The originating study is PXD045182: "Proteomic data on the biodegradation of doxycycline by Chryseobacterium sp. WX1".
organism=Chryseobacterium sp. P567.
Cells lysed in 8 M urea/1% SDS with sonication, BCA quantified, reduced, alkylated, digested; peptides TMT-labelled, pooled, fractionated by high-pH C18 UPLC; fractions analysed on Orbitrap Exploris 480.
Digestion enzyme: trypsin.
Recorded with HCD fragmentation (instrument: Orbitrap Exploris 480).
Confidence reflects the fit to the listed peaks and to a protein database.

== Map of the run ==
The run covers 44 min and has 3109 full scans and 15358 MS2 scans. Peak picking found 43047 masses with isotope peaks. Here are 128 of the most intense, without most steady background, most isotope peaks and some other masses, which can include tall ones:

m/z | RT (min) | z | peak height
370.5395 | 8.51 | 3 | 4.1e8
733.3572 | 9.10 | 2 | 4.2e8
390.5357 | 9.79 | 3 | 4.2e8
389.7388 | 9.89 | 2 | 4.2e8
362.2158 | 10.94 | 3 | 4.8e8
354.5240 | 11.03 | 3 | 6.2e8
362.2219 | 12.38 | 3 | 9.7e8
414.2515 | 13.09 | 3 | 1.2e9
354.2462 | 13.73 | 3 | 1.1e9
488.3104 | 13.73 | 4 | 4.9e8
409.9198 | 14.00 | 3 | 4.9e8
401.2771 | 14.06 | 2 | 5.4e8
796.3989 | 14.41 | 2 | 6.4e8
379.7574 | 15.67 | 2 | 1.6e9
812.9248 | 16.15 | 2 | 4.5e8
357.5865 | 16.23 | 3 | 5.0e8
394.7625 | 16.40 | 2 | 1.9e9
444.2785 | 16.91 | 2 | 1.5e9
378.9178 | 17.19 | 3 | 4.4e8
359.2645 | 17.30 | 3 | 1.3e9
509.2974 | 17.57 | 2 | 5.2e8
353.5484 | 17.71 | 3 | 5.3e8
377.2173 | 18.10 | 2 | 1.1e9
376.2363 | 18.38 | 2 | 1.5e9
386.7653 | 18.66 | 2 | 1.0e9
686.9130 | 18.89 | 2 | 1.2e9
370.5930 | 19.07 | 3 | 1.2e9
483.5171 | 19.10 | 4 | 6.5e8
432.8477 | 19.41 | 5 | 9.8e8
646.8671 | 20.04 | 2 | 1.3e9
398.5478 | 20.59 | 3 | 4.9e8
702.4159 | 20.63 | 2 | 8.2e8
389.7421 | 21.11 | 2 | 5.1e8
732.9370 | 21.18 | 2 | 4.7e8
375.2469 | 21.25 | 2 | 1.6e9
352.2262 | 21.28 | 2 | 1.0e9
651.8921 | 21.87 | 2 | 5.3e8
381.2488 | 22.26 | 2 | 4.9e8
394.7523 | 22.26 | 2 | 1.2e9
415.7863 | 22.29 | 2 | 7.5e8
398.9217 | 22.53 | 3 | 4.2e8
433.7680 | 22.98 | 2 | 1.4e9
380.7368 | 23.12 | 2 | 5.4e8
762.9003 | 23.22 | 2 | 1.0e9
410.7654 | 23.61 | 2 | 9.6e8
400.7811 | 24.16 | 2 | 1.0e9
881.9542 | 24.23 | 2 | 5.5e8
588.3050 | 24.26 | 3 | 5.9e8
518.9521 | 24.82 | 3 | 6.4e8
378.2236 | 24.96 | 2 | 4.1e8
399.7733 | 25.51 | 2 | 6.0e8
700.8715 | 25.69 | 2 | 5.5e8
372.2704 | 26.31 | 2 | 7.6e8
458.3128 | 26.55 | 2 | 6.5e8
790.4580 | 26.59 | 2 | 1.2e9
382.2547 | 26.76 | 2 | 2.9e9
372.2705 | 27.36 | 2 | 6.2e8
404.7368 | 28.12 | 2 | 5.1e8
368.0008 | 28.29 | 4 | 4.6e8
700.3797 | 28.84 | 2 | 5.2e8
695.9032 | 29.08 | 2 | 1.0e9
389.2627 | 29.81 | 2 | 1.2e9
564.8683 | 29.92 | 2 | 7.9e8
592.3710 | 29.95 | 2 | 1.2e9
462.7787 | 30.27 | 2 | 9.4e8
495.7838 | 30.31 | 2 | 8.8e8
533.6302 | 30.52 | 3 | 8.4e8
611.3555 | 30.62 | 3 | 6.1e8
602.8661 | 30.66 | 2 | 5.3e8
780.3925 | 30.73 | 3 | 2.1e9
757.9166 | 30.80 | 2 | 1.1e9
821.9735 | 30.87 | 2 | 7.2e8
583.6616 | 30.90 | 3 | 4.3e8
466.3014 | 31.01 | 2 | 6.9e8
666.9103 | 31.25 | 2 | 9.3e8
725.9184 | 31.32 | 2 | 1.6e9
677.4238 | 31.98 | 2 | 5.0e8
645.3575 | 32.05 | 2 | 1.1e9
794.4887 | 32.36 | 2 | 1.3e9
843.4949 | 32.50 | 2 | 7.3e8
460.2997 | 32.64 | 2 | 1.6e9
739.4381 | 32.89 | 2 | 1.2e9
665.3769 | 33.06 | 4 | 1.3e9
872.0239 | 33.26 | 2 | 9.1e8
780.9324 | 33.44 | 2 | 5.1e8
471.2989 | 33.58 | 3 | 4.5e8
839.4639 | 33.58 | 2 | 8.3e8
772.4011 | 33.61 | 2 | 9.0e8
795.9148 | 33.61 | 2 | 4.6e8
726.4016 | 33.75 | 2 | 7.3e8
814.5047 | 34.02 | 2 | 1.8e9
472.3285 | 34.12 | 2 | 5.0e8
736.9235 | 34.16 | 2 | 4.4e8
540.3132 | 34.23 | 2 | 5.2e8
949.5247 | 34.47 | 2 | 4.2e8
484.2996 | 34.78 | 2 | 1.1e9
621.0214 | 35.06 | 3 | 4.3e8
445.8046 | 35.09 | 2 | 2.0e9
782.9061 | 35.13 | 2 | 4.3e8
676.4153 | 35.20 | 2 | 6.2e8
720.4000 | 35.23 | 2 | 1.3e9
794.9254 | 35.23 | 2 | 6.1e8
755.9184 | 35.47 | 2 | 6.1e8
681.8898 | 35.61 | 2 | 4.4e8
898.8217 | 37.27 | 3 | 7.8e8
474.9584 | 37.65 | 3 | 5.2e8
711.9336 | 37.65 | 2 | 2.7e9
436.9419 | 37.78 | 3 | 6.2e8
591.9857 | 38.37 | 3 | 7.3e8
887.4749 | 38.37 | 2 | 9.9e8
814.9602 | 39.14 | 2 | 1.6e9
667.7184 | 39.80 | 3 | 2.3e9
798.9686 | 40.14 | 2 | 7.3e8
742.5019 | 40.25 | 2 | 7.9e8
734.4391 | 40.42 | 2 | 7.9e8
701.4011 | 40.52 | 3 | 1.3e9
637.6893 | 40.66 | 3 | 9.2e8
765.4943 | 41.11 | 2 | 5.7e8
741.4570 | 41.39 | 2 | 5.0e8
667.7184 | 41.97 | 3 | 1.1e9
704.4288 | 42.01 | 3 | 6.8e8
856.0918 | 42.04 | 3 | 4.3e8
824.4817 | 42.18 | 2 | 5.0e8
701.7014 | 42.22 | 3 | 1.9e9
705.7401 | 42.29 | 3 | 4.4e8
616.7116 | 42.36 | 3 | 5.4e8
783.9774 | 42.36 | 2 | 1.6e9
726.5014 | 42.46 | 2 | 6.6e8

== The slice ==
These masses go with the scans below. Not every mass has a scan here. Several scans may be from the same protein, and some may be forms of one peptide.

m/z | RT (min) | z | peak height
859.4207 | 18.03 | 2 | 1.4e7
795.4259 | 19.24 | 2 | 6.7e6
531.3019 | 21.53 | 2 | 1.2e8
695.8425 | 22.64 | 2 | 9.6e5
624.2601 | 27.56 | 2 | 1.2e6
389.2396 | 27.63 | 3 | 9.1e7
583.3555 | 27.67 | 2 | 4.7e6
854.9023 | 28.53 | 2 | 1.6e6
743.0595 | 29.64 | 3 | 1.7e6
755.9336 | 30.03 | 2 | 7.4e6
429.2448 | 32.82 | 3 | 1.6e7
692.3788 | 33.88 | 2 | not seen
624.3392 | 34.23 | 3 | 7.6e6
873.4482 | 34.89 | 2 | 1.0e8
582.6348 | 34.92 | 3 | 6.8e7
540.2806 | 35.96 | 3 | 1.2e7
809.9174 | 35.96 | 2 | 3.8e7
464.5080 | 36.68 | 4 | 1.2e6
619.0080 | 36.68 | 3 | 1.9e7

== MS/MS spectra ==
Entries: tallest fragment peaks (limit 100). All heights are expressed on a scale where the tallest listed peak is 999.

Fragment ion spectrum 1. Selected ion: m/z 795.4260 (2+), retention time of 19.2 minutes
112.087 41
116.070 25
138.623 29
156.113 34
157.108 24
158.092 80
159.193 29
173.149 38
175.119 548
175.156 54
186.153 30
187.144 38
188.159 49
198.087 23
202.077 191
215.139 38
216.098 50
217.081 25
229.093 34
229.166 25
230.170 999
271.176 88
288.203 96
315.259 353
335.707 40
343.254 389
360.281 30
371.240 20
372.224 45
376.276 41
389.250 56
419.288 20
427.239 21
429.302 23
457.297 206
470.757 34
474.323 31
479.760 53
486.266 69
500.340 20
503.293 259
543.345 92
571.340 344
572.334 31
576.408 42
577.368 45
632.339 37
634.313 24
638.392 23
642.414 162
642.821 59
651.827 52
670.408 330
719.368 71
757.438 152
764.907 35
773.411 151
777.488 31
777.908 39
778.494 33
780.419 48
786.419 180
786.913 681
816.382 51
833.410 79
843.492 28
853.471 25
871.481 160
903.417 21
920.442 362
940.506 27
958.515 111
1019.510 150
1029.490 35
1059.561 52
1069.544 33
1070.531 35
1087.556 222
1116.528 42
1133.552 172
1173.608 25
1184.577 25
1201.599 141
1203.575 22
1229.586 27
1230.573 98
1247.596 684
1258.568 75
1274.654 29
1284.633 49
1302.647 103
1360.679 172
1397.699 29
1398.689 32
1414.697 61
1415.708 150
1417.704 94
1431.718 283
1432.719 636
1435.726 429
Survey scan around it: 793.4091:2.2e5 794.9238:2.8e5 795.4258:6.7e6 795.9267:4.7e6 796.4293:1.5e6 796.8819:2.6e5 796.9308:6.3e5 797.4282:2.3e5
Match: [+229.1629]-INNVSNSENTLR (confident)
From: 3,4-dihydroxy-2-butanone 4-phosphate synthase (ribB, A0A411DK72, Chryseobacterium indologenes)
Peak identities:
m/z 175.12: y1
m/z 288.20: y2
m/z 389.25: y3
m/z 503.29: y4
m/z 632.34: y5
m/z 719.37: y6
m/z 833.41: y7
m/z 920.44: y8
m/z 1019.51: y9
m/z 1133.55: y10
m/z 1247.60: y11
m/z 343.25: b1
m/z 457.30: b2
m/z 571.34: b3
m/z 670.41: b4
m/z 757.44: b5
m/z 871.48: b6
m/z 958.52: b7
m/z 1087.56: b8
m/z 1201.60: b9
m/z 1302.65: b10
m/z 157.11: y1-H2O
m/z 158.09: y1-NH3
m/z 271.18: y2-NH3
m/z 371.24: y3-H2O
m/z 372.22: y3-NH3
m/z 486.27: y4-NH3
m/z 816.38: y7-NH3
m/z 903.42: y8-NH3
m/z 1116.53: y10-NH3
m/z 1229.59: y11-H2O
m/z 1230.57: y11-NH3
m/z 853.47: b6-H2O
m/z 940.51: b7-H2O
m/z 1069.54: b8-H2O
m/z 1070.53: b8-NH3
m/z 1184.58: b9-NH3
m/z 1284.63: b10-H2O
m/z 315.26: a1
m/z 429.30: a2
m/z 543.35: a3
m/z 642.41: a4
m/z 843.49: a6
m/z 1059.56: a8
m/z 1173.61: a9
m/z 1274.65: a10
m/z 786.42: prec-H2O(2+)
m/z 786.91: prec-NH3(2+)
m/z 187.14: int. TL-CO
m/z 198.09: int. NT-H2O
m/z 215.14: int. TL
m/z 216.10: int. NT
m/z 217.08: int. SE
m/z 229.09: int. NN
m/z 112.09: imm(R-NH3)
m/z 230.17: tag ion

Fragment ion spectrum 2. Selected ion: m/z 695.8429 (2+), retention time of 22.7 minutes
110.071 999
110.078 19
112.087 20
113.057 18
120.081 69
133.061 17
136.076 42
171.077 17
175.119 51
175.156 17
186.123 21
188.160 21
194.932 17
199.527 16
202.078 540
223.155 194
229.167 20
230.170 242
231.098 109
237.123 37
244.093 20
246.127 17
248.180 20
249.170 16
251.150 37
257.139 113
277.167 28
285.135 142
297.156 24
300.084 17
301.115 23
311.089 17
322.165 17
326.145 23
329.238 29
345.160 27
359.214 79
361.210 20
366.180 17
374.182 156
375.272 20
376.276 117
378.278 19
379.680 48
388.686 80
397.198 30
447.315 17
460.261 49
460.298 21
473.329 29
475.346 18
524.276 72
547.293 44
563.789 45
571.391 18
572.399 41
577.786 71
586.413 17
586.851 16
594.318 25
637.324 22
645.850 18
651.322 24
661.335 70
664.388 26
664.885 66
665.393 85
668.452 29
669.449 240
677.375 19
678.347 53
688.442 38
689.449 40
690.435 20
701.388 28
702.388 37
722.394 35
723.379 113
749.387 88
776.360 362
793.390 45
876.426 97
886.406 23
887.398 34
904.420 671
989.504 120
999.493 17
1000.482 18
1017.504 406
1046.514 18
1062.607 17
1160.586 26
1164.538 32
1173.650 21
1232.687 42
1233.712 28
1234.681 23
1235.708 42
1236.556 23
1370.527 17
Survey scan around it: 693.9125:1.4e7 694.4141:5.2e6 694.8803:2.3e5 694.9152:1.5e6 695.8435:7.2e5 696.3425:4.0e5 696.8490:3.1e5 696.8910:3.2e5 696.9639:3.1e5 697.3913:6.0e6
Match: [+229.1629]-ETSNDQIHFA (confident)
From: 3,4-dihydroxy-2-butanone 4-phosphate synthase (ribB, A0A411DK72, Chryseobacterium indologenes)
Peak identities:
m/z 237.12: y2
m/z 374.18: y3
m/z 359.21: b1
m/z 460.26: b2
m/z 547.29: b3
m/z 661.34: b4
m/z 776.36: b5
m/z 904.42: b6
m/z 1017.50: b7
m/z 577.79: b8(2+)
m/z 651.32: b9(2+)
m/z 886.41: b6-H2O
m/z 887.40: b6-NH3
m/z 999.49: b7-H2O
m/z 1000.48: b7-NH3
m/z 876.43: a6
m/z 989.50: a7
m/z 223.16: int. IH-CO
m/z 244.09: int. DQ
m/z 251.15: int. IH
m/z 257.14: int. HF-CO
m/z 285.14: int. HF
m/z 110.07: imm(H)
m/z 120.08: imm(F)
m/z 230.17: tag ion

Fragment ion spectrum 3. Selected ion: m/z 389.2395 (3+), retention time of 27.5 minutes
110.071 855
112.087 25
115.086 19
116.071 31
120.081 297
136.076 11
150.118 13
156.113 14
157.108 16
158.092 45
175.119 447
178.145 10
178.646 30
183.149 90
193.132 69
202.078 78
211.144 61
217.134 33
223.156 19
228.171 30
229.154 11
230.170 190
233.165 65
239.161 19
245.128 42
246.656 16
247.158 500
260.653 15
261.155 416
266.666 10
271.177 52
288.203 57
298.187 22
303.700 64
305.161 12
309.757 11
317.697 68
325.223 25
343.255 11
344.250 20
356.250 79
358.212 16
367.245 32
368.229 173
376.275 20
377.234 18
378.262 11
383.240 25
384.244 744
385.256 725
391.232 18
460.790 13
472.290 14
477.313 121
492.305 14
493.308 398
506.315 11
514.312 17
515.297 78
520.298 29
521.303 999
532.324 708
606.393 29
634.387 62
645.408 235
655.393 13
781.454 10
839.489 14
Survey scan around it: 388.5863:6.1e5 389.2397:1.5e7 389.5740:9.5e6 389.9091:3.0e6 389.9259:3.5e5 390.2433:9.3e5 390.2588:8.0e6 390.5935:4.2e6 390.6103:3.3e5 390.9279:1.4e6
Match: [+229.1629]-PGHIFPLR (confident)
From: 3,4-dihydroxy-2-butanone 4-phosphate synthase (ribB, A0A411DK72, Chryseobacterium indologenes)
Peak identities:
m/z 175.12: y1
m/z 288.20: y2
m/z 385.26: y3
m/z 193.13: y3(2+)
m/z 532.32: y4
m/z 266.67: y4(2+)
m/z 645.41: y5
m/z 839.49: y7
m/z 384.24: b2
m/z 521.30: b3
m/z 261.16: b3(2+)
m/z 634.39: b4
m/z 317.70: b4(2+)
m/z 781.45: b5
m/z 391.23: b5(2+)
m/z 157.11: y1-H2O
m/z 158.09: y1-NH3
m/z 271.18: y2-NH3
m/z 367.25: y3-H2O
m/z 368.23: y3-NH3
m/z 514.31: y4-H2O
m/z 515.30: y4-NH3
m/z 356.25: a2
m/z 493.31: a3
m/z 606.39: a4
m/z 383.24: prec-H2O(3+)
m/z 183.15: int. PL-CO
m/z 211.14: int. PL
m/z 217.13: int. FP-CO
m/z 245.13: int. FP
m/z 358.21: int. IFP
m/z 110.07: imm(H)
m/z 112.09: imm(R-NH3)
m/z 120.08: imm(F)
m/z 230.17: tag ion

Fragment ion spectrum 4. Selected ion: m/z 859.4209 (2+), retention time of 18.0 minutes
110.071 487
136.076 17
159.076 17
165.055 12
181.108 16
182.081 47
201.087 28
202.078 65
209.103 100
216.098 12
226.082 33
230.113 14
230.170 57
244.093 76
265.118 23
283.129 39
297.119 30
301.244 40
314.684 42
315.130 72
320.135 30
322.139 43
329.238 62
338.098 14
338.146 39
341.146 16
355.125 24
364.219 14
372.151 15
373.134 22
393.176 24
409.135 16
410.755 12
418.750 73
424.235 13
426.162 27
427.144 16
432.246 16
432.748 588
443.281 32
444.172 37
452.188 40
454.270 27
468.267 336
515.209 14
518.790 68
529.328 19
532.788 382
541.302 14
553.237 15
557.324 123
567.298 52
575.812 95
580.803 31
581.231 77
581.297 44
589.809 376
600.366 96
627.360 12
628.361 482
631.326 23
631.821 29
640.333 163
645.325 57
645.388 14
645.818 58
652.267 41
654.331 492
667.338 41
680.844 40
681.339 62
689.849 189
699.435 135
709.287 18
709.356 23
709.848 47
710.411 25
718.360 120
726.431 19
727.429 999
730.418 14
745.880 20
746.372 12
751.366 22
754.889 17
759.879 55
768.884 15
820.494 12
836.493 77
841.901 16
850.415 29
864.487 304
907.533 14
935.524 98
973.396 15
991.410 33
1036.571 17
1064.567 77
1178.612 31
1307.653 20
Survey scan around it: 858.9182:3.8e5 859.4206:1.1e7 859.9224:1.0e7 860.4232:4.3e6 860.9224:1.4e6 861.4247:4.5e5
Match: unassigned

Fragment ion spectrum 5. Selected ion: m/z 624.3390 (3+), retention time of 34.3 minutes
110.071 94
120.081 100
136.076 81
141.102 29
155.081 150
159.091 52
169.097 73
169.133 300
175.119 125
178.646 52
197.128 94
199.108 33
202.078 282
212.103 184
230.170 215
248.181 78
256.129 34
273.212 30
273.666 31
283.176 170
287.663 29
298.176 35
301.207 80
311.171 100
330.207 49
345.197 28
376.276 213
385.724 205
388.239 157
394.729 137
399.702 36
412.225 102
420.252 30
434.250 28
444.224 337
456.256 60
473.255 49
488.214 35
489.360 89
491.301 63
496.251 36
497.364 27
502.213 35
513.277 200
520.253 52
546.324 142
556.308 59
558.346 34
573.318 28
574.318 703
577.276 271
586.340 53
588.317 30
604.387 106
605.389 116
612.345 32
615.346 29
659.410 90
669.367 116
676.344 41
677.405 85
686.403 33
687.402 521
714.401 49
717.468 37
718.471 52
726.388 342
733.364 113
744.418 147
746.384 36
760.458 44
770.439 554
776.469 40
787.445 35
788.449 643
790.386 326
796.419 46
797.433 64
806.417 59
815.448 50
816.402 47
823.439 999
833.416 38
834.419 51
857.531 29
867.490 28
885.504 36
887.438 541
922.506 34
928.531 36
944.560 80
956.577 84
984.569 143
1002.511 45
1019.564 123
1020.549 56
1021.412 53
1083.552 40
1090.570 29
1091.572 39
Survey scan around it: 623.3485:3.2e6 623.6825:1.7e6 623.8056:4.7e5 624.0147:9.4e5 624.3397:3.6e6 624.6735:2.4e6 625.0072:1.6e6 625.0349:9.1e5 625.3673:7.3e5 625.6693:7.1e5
Match: [+229.1629]-ASWITPVPGGVGPM[+15.9949]TR (confident)
From: Bifunctional protein FolD (folD, A0A411DP87, Chryseobacterium indologenes)
Peak identities:
m/z 175.12: y1
m/z 212.10: y3(2+)
m/z 520.25: y4
m/z 577.28: y5
m/z 676.34: y6
m/z 733.36: y7
m/z 790.39: y8
m/z 887.44: y9
m/z 444.22: y9(2+)
m/z 1083.55: y11
m/z 301.21: b1
m/z 388.24: b2
m/z 574.32: b3
m/z 687.40: b4
m/z 788.45: b5
m/z 885.50: b6
m/z 984.57: b7
m/z 456.26: y4-CH4SO
m/z 513.28: y5-CH4SO
m/z 612.35: y6-CH4SO
m/z 669.37: y7-CH4SO
m/z 726.39: y8-CH4SO
m/z 823.44: y9-CH4SO
m/z 412.23: y9-CH4SO(2+)
m/z 922.51: y10-CH4SO
m/z 1019.56: y11-CH4SO
m/z 556.31: b3-H2O
m/z 770.44: b5-H2O
m/z 867.49: b6-H2O
m/z 273.21: a1
m/z 546.32: a3
m/z 659.41: a4
m/z 760.46: a5
m/z 956.58: a7
m/z 155.08: int. PG
m/z 169.13: int. PV-CO
m/z 197.13: int. PV
m/z 199.11: int. TP
m/z 298.18: int. TPV
m/z 311.17: int. VPGG
m/z 159.09: imm(W)
m/z 230.17: tag ion

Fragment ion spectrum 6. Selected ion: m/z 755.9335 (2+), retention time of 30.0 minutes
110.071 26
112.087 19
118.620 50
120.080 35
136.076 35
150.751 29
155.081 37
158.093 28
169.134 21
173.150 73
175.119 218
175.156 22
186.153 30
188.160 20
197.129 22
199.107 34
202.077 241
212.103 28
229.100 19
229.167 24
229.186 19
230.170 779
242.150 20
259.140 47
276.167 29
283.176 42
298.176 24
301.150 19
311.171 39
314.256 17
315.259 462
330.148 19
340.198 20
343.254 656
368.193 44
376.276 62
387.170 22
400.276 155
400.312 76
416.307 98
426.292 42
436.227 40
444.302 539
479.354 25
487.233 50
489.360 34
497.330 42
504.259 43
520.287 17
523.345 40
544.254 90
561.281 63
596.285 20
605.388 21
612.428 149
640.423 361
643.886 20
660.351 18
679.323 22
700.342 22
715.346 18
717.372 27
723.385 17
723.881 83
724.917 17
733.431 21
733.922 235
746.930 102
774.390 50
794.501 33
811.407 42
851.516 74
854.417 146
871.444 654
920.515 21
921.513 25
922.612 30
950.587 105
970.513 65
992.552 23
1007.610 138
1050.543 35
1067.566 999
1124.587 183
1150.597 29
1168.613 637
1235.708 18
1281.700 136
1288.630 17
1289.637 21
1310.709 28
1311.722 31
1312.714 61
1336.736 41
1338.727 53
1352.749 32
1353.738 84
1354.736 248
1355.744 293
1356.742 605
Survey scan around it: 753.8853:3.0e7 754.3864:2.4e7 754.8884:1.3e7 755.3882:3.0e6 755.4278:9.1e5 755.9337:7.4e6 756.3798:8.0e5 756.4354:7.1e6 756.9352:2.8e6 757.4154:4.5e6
Match: [+229.1629]-ITPVPGGVGPMTR (confident)
From: Bifunctional protein FolD (folD, A0A411DP87, Chryseobacterium indologenes)
Peak identities:
m/z 175.12: y1
m/z 276.17: y2
m/z 504.26: y4
m/z 561.28: y5
m/z 660.35: y6
m/z 717.37: y7
m/z 774.39: y8
m/z 871.44: y9
m/z 436.23: y9(2+)
m/z 970.51: y10
m/z 1067.57: y11
m/z 1168.61: y12
m/z 343.25: b1
m/z 444.30: b2
m/z 640.42: b4
m/z 794.50: b6
m/z 851.52: b7
m/z 950.59: b8
m/z 1007.61: b9
m/z 1235.71: b11
m/z 158.09: y1-NH3
m/z 259.14: y2-NH3
m/z 487.23: y4-NH3
m/z 544.25: y5-NH3
m/z 700.34: y7-NH3
m/z 854.42: y9-NH3
m/z 1050.54: y11-NH3
m/z 1150.60: y12-H2O
m/z 426.29: b2-H2O
m/z 523.35: b3-H2O
m/z 315.26: a1
m/z 416.31: a2
m/z 612.43: a4
m/z 746.93: prec-H2O(2+)
m/z 155.08: int. PG
m/z 169.13: int. PV-CO
m/z 197.13: int. PV
m/z 199.11: int. TP
m/z 212.10: int. PGG
m/z 229.10: int. PM
m/z 298.18: int. TPV
m/z 311.17: int. VPGG
m/z 330.15: int. PMT
m/z 368.19: int. PGGVG
m/z 387.17: int. GPMT
m/z 112.09: imm(R-NH3)
m/z 230.17: tag ion

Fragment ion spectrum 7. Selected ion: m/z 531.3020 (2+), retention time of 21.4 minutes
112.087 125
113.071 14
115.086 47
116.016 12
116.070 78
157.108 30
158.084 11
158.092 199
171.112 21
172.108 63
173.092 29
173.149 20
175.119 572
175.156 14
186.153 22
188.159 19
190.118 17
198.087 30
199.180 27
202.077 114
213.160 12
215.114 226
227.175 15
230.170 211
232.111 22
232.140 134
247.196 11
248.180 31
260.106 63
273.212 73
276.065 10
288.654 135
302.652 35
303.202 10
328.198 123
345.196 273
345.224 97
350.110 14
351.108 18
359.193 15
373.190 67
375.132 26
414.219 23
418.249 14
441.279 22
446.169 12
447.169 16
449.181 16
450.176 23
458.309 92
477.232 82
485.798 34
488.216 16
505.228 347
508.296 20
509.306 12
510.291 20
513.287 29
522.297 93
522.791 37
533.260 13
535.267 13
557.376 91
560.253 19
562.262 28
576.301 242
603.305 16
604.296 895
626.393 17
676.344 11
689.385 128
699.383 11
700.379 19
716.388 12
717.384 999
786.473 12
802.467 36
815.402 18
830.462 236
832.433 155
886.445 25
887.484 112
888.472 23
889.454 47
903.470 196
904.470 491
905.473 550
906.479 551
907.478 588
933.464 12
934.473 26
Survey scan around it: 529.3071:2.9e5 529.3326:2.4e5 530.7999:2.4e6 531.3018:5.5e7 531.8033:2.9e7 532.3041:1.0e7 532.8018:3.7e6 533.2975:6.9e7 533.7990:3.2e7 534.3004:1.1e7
Match: [+229.1629]-DC[+57.0215]VIIGR (probable)
From: Bifunctional protein FolD (folD, A0A411DP87, Chryseobacterium indologenes)
Peak identities:
m/z 175.12: y1
m/z 232.14: y2
m/z 345.22: y3
m/z 458.31: y4
m/z 557.38: y5
m/z 345.20: b1
m/z 505.23: b2
m/z 604.30: b3
m/z 717.38: b4
m/z 830.46: b5
m/z 887.48: b6
m/z 157.11: y1-H2O
m/z 158.09: y1-NH3
m/z 215.11: y2-NH3
m/z 328.20: y3-NH3
m/z 441.28: y4-NH3
m/z 700.38: y6-NH3
m/z 477.23: a2
m/z 576.30: a3
m/z 689.39: a4
m/z 802.47: a5
m/z 522.30: prec-H2O(2+)
m/z 522.79: prec-NH3(2+)
m/z 171.11: int. IG
m/z 199.18: int. II-CO
m/z 213.16: int. VI
m/z 227.18: int. II
m/z 232.11: int. C[+57.0215]V-CO
m/z 260.11: int. C[+57.0215]V
m/z 373.19: int. C[+57.0215]VI
m/z 112.09: imm(R-NH3)
m/z 230.17: tag ion

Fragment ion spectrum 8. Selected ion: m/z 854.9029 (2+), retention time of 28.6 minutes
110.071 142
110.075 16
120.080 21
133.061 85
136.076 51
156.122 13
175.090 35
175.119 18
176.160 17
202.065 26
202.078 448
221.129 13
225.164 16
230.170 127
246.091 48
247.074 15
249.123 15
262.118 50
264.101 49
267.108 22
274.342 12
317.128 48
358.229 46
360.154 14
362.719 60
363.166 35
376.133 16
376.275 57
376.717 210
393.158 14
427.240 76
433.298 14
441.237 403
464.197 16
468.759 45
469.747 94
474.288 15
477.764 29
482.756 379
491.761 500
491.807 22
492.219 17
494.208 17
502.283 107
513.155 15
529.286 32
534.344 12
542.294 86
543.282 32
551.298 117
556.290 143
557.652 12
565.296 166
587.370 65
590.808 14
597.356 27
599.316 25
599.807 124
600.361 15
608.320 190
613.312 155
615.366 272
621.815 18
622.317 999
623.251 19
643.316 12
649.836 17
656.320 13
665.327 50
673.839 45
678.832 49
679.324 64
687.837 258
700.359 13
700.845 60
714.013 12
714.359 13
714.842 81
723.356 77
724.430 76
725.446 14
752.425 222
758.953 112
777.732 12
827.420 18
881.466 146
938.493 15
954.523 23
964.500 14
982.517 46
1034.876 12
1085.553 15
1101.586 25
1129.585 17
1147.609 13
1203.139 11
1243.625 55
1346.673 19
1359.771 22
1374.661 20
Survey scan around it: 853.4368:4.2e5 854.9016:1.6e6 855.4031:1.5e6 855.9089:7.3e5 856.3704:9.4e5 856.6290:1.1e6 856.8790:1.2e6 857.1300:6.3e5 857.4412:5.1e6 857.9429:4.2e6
Match: [+229.1629]-QGSLHETFNMAMN (confident)
From: Pyruvate dehydrogenase E1 component subunit alpha (pdhA, A0A411DTJ5, Chryseobacterium indologenes)
Peak identities:
m/z 133.06: y1
m/z 264.10: y2
m/z 358.23: b1
m/z 502.28: b3
m/z 615.37: b4
m/z 752.43: b5
m/z 881.47: b6
m/z 441.24: b6(2+)
m/z 982.52: b7
m/z 491.76: b7(2+)
m/z 1129.59: b8
m/z 565.30: b8(2+)
m/z 1243.63: b9
m/z 622.32: b9(2+)
m/z 1374.66: b10
m/z 687.84: b10(2+)
m/z 723.36: b11(2+)
m/z 246.09: y2-H2O
m/z 247.07: y2-NH3
m/z 317.13: y3-H2O
m/z 597.36: b4-H2O
m/z 964.50: b7-H2O
m/z 482.76: b7-H2O(2+)
m/z 556.29: b8-H2O(2+)
m/z 613.31: b9-H2O(2+)
m/z 678.83: b10-H2O(2+)
m/z 679.32: b10-NH3(2+)
m/z 714.84: b11-NH3(2+)
m/z 474.29: a3
m/z 587.37: a4
m/z 724.43: a5
m/z 954.52: a7
m/z 1101.59: a8
m/z 1346.67: a10
m/z 221.13: int. TF-CO
m/z 249.12: int. TF
m/z 262.12: int. FN
m/z 267.11: int. HE
m/z 363.17: int. TFN
m/z 393.16: int. FNM
m/z 464.20: int. FNMA
m/z 494.21: int. TFNM
m/z 110.07: imm(H)
m/z 120.08: imm(F)
m/z 230.17: tag ion

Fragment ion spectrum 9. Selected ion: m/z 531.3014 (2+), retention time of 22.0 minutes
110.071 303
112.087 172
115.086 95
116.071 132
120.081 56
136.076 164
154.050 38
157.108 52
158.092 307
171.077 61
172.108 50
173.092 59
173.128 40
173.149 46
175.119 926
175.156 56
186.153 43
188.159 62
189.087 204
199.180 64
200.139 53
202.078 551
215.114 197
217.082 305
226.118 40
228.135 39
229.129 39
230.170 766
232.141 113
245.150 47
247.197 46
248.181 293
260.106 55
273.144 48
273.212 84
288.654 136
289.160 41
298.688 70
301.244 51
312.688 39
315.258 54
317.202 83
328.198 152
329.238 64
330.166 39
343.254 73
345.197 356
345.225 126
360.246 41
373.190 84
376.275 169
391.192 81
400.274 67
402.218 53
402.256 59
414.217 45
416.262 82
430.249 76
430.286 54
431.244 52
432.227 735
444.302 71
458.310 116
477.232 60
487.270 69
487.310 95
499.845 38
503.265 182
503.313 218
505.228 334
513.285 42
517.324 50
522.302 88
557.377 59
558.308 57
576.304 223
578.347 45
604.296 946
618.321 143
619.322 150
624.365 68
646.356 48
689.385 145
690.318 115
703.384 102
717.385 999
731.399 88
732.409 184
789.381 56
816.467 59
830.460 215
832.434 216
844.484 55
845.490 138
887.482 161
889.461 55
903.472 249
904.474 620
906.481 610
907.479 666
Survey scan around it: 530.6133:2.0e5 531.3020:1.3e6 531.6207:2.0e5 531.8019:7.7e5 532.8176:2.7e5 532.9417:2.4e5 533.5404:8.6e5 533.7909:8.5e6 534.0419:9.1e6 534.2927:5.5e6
Same precursor as scan 7. Recurring here: that scan's b4, b5, b6, y1, y2, y3, y4 and y5.
Match: [+229.1629]-DC[+57.0215]VIIGR (probable)
From: Bifunctional protein FolD (folD, A0A411DP87, Chryseobacterium indologenes)
Peak identities:
m/z 175.12: y1
m/z 232.14: y2
m/z 345.23: y3
m/z 458.31: y4
m/z 557.38: y5
m/z 345.20: b1
m/z 505.23: b2
m/z 604.30: b3
m/z 717.39: b4
m/z 830.46: b5
m/z 887.48: b6
m/z 157.11: y1-H2O
m/z 158.09: y1-NH3
m/z 215.11: y2-NH3
m/z 328.20: y3-NH3
m/z 317.20: a1
m/z 477.23: a2
m/z 576.30: a3
m/z 689.39: a4
m/z 522.30: prec-H2O(2+)
m/z 373.19: int. C[+57.0215]VI
m/z 112.09: imm(R-NH3)
m/z 230.17: tag ion

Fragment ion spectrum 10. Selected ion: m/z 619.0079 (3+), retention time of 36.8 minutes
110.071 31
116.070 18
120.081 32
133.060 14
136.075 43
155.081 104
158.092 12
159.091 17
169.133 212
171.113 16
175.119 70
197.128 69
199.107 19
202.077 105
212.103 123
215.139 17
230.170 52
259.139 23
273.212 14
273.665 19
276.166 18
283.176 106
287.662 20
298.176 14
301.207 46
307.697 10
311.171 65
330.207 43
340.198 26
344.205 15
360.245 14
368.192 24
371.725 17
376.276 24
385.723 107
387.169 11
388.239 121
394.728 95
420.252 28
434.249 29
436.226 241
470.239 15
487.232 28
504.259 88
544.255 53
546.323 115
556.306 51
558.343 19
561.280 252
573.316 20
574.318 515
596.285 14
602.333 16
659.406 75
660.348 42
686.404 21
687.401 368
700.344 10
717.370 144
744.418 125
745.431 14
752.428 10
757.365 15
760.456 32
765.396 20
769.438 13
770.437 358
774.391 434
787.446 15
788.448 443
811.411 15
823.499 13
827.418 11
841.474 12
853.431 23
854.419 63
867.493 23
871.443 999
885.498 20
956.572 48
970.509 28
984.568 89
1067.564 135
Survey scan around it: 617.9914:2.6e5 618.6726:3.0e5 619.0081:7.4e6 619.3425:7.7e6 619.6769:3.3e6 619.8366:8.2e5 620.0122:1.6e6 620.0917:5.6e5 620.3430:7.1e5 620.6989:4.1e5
Relative to scan 5, the neutral mass is about 15.99 Da lighter. Recurring here: scan 5's b1, b2, b3, b4, b5, b6, b7 and y1. Shifted by that mass: that scan's y4 to 504.26, y5 to 561.28, y6 to 660.35, y7 to 717.37, y8 to 774.39.
Match: [+229.1629]-ASWITPVPGGVGPMTR (confident)
From: Bifunctional protein FolD (folD, A0A411DP87, Chryseobacterium indologenes)
Peak identities:
m/z 175.12: y1
m/z 276.17: y2
m/z 504.26: y4
m/z 561.28: y5
m/z 660.35: y6
m/z 717.37: y7
m/z 774.39: y8
m/z 871.44: y9
m/z 436.23: y9(2+)
m/z 970.51: y10
m/z 1067.56: y11
m/z 301.21: b1
m/z 388.24: b2
m/z 574.32: b3
m/z 687.40: b4
m/z 788.45: b5
m/z 885.50: b6
m/z 984.57: b7
m/z 158.09: y1-NH3
m/z 259.14: y2-NH3
m/z 487.23: y4-NH3
m/z 544.26: y5-NH3
m/z 700.34: y7-NH3
m/z 757.37: y8-NH3
m/z 853.43: y9-H2O
m/z 854.42: y9-NH3
m/z 556.31: b3-H2O
m/z 770.44: b5-H2O
m/z 867.49: b6-H2O
m/z 273.21: a1
m/z 360.25: a2
m/z 546.32: a3
m/z 659.41: a4
m/z 760.46: a5
m/z 956.57: a7
m/z 155.08: int. PG
m/z 169.13: int. PV-CO
m/z 171.11: int. TP-CO
m/z 197.13: int. PV
m/z 199.11: int. TP
m/z 212.10: int. PGG
m/z 215.14: int. IT
m/z 298.18: int. TPV
m/z 311.17: int. VPGG
m/z 368.19: int. PGGVG
m/z 387.17: int. GPMT
m/z 159.09: imm(W)
m/z 230.17: tag ion

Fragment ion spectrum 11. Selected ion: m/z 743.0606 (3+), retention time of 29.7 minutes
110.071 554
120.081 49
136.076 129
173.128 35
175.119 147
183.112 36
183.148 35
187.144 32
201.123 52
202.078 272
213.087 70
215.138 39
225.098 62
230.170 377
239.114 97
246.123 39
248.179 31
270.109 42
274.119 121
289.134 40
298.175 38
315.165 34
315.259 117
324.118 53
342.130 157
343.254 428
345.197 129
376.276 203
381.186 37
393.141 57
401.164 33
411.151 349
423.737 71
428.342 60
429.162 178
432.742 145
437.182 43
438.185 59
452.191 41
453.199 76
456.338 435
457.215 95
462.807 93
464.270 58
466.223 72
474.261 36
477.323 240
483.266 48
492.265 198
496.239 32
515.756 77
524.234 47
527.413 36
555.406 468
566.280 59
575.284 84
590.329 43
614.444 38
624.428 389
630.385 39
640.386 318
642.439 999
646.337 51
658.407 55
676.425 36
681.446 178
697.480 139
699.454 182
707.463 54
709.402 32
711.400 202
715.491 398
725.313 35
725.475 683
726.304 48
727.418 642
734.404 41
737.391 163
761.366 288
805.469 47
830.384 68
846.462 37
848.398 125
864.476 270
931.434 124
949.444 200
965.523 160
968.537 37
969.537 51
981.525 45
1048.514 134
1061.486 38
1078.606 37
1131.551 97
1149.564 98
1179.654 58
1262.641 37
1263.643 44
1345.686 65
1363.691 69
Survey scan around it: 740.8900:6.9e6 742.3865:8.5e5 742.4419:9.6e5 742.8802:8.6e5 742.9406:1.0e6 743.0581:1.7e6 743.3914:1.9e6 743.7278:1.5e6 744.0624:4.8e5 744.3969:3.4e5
Match: [+229.1629]-DFPGN[+0.9840]STVTLTHSYTK[+229.1629] (confident)
From: Bifunctional protein FolD (folD, A0A411DP87, Chryseobacterium indologenes)
Peak identities:
m/z 376.28: y1
m/z 477.32: y2
m/z 640.39: y3
m/z 727.42: y4
m/z 864.48: y5
m/z 432.74: y5(2+)
m/z 965.52: y6
m/z 483.27: y6(2+)
m/z 1078.61: y7
m/z 1179.65: y8
m/z 590.33: y8(2+)
m/z 345.20: b1
m/z 492.27: b2
m/z 646.34: b4
m/z 761.37: b5
m/z 848.40: b6
m/z 949.44: b7
m/z 1048.51: b8
m/z 1149.56: b9
m/z 1262.64: b10
m/z 1363.69: b11
m/z 709.40: y4-H2O
m/z 846.46: y5-H2O
m/z 423.74: y5-H2O(2+)
m/z 830.38: b6-H2O
m/z 931.43: b7-H2O
m/z 1131.55: b9-H2O
m/z 1345.69: b11-H2O
m/z 464.27: a2
m/z 270.11: int. PGN[+0.9840]
m/z 110.07: imm(H)
m/z 120.08: imm(F)
m/z 136.08: imm(Y)
m/z 230.17: tag ion
m/z 1263.64: b10+i

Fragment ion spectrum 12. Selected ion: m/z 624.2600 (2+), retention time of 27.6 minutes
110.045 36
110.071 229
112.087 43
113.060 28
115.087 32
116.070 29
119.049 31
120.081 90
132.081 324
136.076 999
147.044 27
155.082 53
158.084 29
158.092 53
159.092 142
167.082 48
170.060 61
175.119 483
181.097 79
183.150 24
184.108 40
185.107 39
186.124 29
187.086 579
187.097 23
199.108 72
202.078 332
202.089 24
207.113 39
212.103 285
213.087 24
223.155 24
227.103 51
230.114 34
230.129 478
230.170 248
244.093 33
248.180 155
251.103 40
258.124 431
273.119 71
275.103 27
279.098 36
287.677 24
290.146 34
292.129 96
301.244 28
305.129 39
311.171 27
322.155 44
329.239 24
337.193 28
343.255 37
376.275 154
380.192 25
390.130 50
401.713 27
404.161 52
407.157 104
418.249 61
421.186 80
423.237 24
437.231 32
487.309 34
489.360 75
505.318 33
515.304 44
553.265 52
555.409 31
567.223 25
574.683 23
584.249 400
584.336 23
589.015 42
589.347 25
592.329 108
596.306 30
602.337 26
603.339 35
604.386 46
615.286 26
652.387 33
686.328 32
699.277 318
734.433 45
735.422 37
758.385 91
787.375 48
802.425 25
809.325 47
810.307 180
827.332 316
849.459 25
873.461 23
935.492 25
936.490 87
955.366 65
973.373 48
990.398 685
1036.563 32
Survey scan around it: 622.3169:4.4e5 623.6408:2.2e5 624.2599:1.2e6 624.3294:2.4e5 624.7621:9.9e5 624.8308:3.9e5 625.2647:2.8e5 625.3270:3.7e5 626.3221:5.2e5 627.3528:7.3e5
Match: AWYQDYMDR (confident)
From: LTA synthase family protein (EU348_05520, A0A411DK09, Chryseobacterium indologenes)
Peak identities:
m/z 175.12: y1
m/z 290.15: y2
m/z 584.25: y4
m/z 699.28: y5
m/z 990.40: y7
m/z 258.12: b2
m/z 421.19: b3
m/z 827.33: b6
m/z 158.09: y1-NH3
m/z 273.12: y2-NH3
m/z 404.16: y3-NH3
m/z 567.22: y4-NH3
m/z 973.37: y7-NH3
m/z 809.33: b6-H2O
m/z 810.31: b6-NH3
m/z 230.13: a2
m/z 244.09: int. QD
m/z 251.10: int. DY-CO
m/z 279.10: int. DY
m/z 292.13: int. YQ
m/z 407.16: int. YQD
m/z 112.09: imm(R-NH3)
m/z 136.08: imm(Y)
m/z 159.09: imm(W)

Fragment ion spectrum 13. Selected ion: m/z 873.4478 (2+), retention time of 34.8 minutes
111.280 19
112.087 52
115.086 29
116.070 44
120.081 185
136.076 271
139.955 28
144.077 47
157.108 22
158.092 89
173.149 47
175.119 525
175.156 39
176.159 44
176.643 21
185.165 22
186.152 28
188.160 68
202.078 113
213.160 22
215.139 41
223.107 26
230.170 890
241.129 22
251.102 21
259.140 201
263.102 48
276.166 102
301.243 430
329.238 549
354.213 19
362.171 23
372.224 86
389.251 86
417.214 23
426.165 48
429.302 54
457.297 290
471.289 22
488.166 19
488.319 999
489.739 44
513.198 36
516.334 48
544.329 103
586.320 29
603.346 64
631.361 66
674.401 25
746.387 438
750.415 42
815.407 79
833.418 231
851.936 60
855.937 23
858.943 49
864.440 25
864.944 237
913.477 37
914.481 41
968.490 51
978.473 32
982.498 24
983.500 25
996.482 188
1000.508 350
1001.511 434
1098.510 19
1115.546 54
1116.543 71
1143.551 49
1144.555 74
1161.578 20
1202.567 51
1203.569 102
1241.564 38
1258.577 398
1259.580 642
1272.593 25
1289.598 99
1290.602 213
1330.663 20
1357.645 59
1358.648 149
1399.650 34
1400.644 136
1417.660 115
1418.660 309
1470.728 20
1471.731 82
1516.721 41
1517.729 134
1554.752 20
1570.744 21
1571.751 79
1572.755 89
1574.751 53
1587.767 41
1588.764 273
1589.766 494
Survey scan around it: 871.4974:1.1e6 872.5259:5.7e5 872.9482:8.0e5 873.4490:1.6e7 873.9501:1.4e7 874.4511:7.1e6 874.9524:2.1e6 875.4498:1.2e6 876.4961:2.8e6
Match: [+229.1629]-VQSSDSYFDVLTR (confident)
From: 3,4-dihydroxy-2-butanone 4-phosphate synthase (ribB, A0A411DK72, Chryseobacterium indologenes)
Peak identities:
m/z 175.12: y1
m/z 276.17: y2
m/z 389.25: y3
m/z 488.32: y4
m/z 603.35: y5
m/z 750.42: y6
m/z 913.48: y7
m/z 1000.51: y8
m/z 1115.55: y9
m/z 1202.57: y10
m/z 1289.60: y11
m/z 1417.66: y12
m/z 329.24: b1
m/z 457.30: b2
m/z 544.33: b3
m/z 631.36: b4
m/z 746.39: b5
m/z 833.42: b6
m/z 996.48: b7
m/z 1143.55: b8
m/z 1258.58: b9
m/z 1357.65: b10
m/z 1470.73: b11
m/z 157.11: y1-H2O
m/z 158.09: y1-NH3
m/z 259.14: y2-NH3
m/z 372.22: y3-NH3
m/z 471.29: y4-NH3
m/z 586.32: y5-NH3
m/z 982.50: y8-H2O
m/z 1098.51: y9-NH3
m/z 1399.65: y12-H2O
m/z 1400.64: y12-NH3
m/z 815.41: b6-H2O
m/z 978.47: b7-H2O
m/z 1554.75: b12-NH3
m/z 301.24: a1
m/z 429.30: a2
m/z 516.33: a3
m/z 968.49: a7
m/z 864.44: prec-H2O(2+)
m/z 185.17: int. VL-CO
m/z 213.16: int. VL
m/z 215.14: int. LT
m/z 223.11: int. SY-CO
m/z 251.10: int. SY
m/z 263.10: int. FD
m/z 362.17: int. FDV
m/z 426.17: int. YFD
m/z 513.20: int. DSYF
m/z 112.09: imm(R-NH3)
m/z 120.08: imm(F)
m/z 136.08: imm(Y)
m/z 230.17: tag ion
m/z 914.48: y7+i
m/z 983.50: y8-H2O+i
m/z 1001.51: y8+i
m/z 1116.54: y9+i

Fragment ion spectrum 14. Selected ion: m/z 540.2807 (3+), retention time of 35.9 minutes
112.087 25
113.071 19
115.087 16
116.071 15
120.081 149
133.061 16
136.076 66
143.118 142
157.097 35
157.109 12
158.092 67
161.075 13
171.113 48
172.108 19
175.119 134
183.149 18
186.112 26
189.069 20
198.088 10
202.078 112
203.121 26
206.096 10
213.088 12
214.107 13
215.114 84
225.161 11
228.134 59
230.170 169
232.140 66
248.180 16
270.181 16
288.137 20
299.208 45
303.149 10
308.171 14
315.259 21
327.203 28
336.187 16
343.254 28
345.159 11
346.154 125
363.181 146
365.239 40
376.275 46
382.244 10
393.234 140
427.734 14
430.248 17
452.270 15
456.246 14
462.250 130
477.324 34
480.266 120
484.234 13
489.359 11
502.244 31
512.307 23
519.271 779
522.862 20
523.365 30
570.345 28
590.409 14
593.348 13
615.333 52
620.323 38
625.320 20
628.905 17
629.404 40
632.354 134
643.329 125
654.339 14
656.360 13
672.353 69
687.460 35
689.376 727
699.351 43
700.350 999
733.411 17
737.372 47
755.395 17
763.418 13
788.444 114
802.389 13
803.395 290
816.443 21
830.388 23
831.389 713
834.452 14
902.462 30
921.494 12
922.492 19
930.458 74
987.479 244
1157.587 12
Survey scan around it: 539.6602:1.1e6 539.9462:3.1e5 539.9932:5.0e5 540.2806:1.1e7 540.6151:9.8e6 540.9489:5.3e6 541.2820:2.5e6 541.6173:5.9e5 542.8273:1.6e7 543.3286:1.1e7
Match: [+229.1629]-YSYGMVGLGVMGR (confident)
From: 6-phosphogluconate dehydrogenase, decarboxylating (gndA, A0A411DHH8, Chryseobacterium indologenes)
Peak identities:
m/z 175.12: y1
m/z 232.14: y2
m/z 363.18: y3
m/z 462.25: y4
m/z 519.27: y5
m/z 632.35: y6
m/z 689.38: y7
m/z 788.44: y8
m/z 393.23: b1
m/z 480.27: b2
m/z 643.33: b3
m/z 700.35: b4
m/z 831.39: b5
m/z 930.46: b6
m/z 987.48: b7
m/z 1157.59: b9
m/z 157.11: y1-H2O
m/z 158.09: y1-NH3
m/z 215.11: y2-NH3
m/z 346.15: y3-NH3
m/z 502.24: y5-NH3
m/z 308.17: y6-NH3(2+)
m/z 672.35: y7-NH3
m/z 902.46: y9-NH3
m/z 625.32: b3-H2O
m/z 365.24: a1
m/z 452.27: a2
m/z 615.33: a3
m/z 803.40: a5
m/z 143.12: int. GL-CO
m/z 157.10: int. VG
m/z 161.08: int. GM-CO
m/z 171.11: int. GL
m/z 189.07: int. GM
m/z 228.13: int. GLG
m/z 270.18: int. VGL
m/z 288.14: int. GMV
m/z 327.20: int. VGLG
m/z 345.16: int. GMVG
m/z 112.09: imm(R-NH3)
m/z 136.08: imm(Y)
m/z 230.17: tag ion

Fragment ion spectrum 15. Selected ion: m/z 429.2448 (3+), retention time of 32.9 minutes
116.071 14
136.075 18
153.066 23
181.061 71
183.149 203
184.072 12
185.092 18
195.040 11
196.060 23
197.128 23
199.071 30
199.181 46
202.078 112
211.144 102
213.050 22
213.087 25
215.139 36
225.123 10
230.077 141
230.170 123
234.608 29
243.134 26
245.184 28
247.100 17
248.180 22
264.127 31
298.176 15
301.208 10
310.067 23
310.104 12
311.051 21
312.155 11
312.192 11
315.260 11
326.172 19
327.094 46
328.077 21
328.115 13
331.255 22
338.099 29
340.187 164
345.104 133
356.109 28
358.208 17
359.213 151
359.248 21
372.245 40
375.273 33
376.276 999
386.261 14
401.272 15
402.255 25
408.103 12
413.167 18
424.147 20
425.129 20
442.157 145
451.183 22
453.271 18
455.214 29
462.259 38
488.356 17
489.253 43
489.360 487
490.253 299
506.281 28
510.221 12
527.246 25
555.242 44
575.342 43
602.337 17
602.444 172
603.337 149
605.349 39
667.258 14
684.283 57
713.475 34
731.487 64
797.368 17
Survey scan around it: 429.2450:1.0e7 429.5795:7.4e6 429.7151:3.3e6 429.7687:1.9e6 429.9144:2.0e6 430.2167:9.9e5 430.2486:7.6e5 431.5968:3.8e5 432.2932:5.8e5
Match: NDDPIELIK[+229.1629] (confident)
From: Pyruvate dehydrogenase E1 component subunit alpha (pdhA, A0A411DTJ5, Chryseobacterium indologenes)
Peak identities:
m/z 376.28: y1
m/z 489.36: y2
m/z 245.18: y2(2+)
m/z 602.44: y3
m/z 731.49: y4
m/z 230.08: b2
m/z 345.10: b3
m/z 442.16: b4
m/z 555.24: b5
m/z 684.28: b6
m/z 797.37: b7
m/z 359.25: y1-NH3
m/z 713.48: y4-H2O
m/z 213.05: b2-NH3
m/z 327.09: b3-H2O
m/z 328.08: b3-NH3
m/z 424.15: b4-H2O
m/z 425.13: b4-NH3
m/z 667.26: b6-NH3
m/z 527.25: a5
m/z 183.15: int. PI-CO
m/z 185.09: int. DP-CO
m/z 211.14: int. PI
m/z 213.09: int. DP
m/z 215.14: int. IE-CO
m/z 225.12: int. IE-H2O
m/z 243.13: int. IE
m/z 326.17: int. DPI
m/z 328.12: int. DDP
m/z 340.19: int. PIE
m/z 453.27: int. PIEL
m/z 455.21: int. DPIE
m/z 230.17: tag ion

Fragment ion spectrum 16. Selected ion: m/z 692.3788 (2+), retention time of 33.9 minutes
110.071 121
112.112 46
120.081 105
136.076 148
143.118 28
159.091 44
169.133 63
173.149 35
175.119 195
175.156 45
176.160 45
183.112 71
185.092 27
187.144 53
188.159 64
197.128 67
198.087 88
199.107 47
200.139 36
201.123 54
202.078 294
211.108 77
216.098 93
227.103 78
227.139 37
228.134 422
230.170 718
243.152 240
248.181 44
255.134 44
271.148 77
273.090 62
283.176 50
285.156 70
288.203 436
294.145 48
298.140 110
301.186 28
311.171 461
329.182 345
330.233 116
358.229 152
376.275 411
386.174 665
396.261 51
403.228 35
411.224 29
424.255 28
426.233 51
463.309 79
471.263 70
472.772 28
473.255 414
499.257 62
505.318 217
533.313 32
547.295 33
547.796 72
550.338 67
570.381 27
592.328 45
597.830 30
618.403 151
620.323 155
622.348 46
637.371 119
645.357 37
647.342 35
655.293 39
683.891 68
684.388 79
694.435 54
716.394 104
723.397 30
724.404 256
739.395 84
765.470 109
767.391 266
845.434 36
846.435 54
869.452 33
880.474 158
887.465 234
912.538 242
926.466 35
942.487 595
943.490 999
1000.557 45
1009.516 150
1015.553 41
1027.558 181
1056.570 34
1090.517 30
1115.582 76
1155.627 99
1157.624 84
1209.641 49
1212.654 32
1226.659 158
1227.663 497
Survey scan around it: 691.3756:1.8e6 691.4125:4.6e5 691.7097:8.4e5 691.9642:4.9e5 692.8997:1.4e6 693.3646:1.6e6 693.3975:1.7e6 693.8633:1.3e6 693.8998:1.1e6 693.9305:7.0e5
Match: LNTIPEAIEDLR (confident)
From: 3,4-dihydroxy-2-butanone 4-phosphate synthase (ribB, A0A411DK72, Chryseobacterium indologenes)
Peak identities:
m/z 175.12: y1
m/z 288.20: y2
m/z 403.23: y3
m/z 645.36: y5
m/z 716.39: y6
m/z 845.43: y7
m/z 942.49: y8
m/z 228.13: b2
m/z 329.18: b3
m/z 739.40: b7
m/z 1209.64: b11
m/z 211.11: b2-NH3
m/z 311.17: b3-H2O
m/z 424.26: b4-H2O
m/z 200.14: a2
m/z 301.19: a3
m/z 298.14: int. PEA
m/z 411.22: int. IPEA
m/z 426.23: int. NTIP
m/z 655.29: int. PEAIED

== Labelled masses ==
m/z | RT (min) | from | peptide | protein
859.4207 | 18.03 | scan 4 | unknown | -
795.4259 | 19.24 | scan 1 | [+229.1629]-INNVSNSENTLR | ribB
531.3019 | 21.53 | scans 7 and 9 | [+229.1629]-DC[+57.0215]VIIGR | folD
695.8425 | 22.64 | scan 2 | [+229.1629]-ETSNDQIHFA | ribB
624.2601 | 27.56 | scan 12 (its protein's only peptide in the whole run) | AWYQDYMDR | LTA synthase family protein (A0A411DK09) (rests on one peptide)
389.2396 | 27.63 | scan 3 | [+229.1629]-PGHIFPLR | ribB
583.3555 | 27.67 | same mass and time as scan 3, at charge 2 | [+229.1629]-PGHIFPLR | ribB
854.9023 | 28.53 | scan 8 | [+229.1629]-QGSLHETFNMAMN | pdhA
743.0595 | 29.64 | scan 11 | [+229.1629]-DFPGN[+0.9840]STVTLTHSYTK[+229.1629] | folD
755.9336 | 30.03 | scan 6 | [+229.1629]-ITPVPGGVGPMTR | folD
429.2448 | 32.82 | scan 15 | NDDPIELIK[+229.1629] | pdhA
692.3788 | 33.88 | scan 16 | LNTIPEAIEDLR | ribB
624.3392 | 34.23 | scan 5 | [+229.1629]-ASWITPVPGGVGPM[+15.9949]TR | folD
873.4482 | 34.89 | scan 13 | [+229.1629]-VQSSDSYFDVLTR | ribB
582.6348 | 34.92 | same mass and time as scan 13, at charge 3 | [+229.1629]-VQSSDSYFDVLTR | ribB
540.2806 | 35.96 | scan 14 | [+229.1629]-YSYGMVGLGVMGR | gndA
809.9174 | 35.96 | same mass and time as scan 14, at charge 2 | [+229.1629]-YSYGMVGLGVMGR | gndA
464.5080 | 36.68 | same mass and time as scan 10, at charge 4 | [+229.1629]-ASWITPVPGGVGPMTR | folD
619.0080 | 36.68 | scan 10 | [+229.1629]-ASWITPVPGGVGPMTR | folD

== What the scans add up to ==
- Scans 1, 2, 3, 13 and 16: 5 peptides of 3,4-dihydroxy-2-butanone 4-phosphate synthase (ribB, A0A411DK72, Chryseobacterium indologenes). These scans cover residues 6-17, 128-135, 232-241, 257-269 and 296-307 of its 373 residues.
- Scans 5, 6, 7, 9, 10 and 11: 4 peptides of Bifunctional protein FolD (folD, A0A411DP87, Chryseobacterium indologenes). These scans cover residues 160-166, 182-197 and 261-276 of its 294 residues.
- Scans 8 and 15: 2 peptides of Pyruvate dehydrogenase E1 component subunit alpha (pdhA, A0A411DTJ5, Chryseobacterium indologenes). These scans cover residues 152-164 and 264-272 of its 333 residues.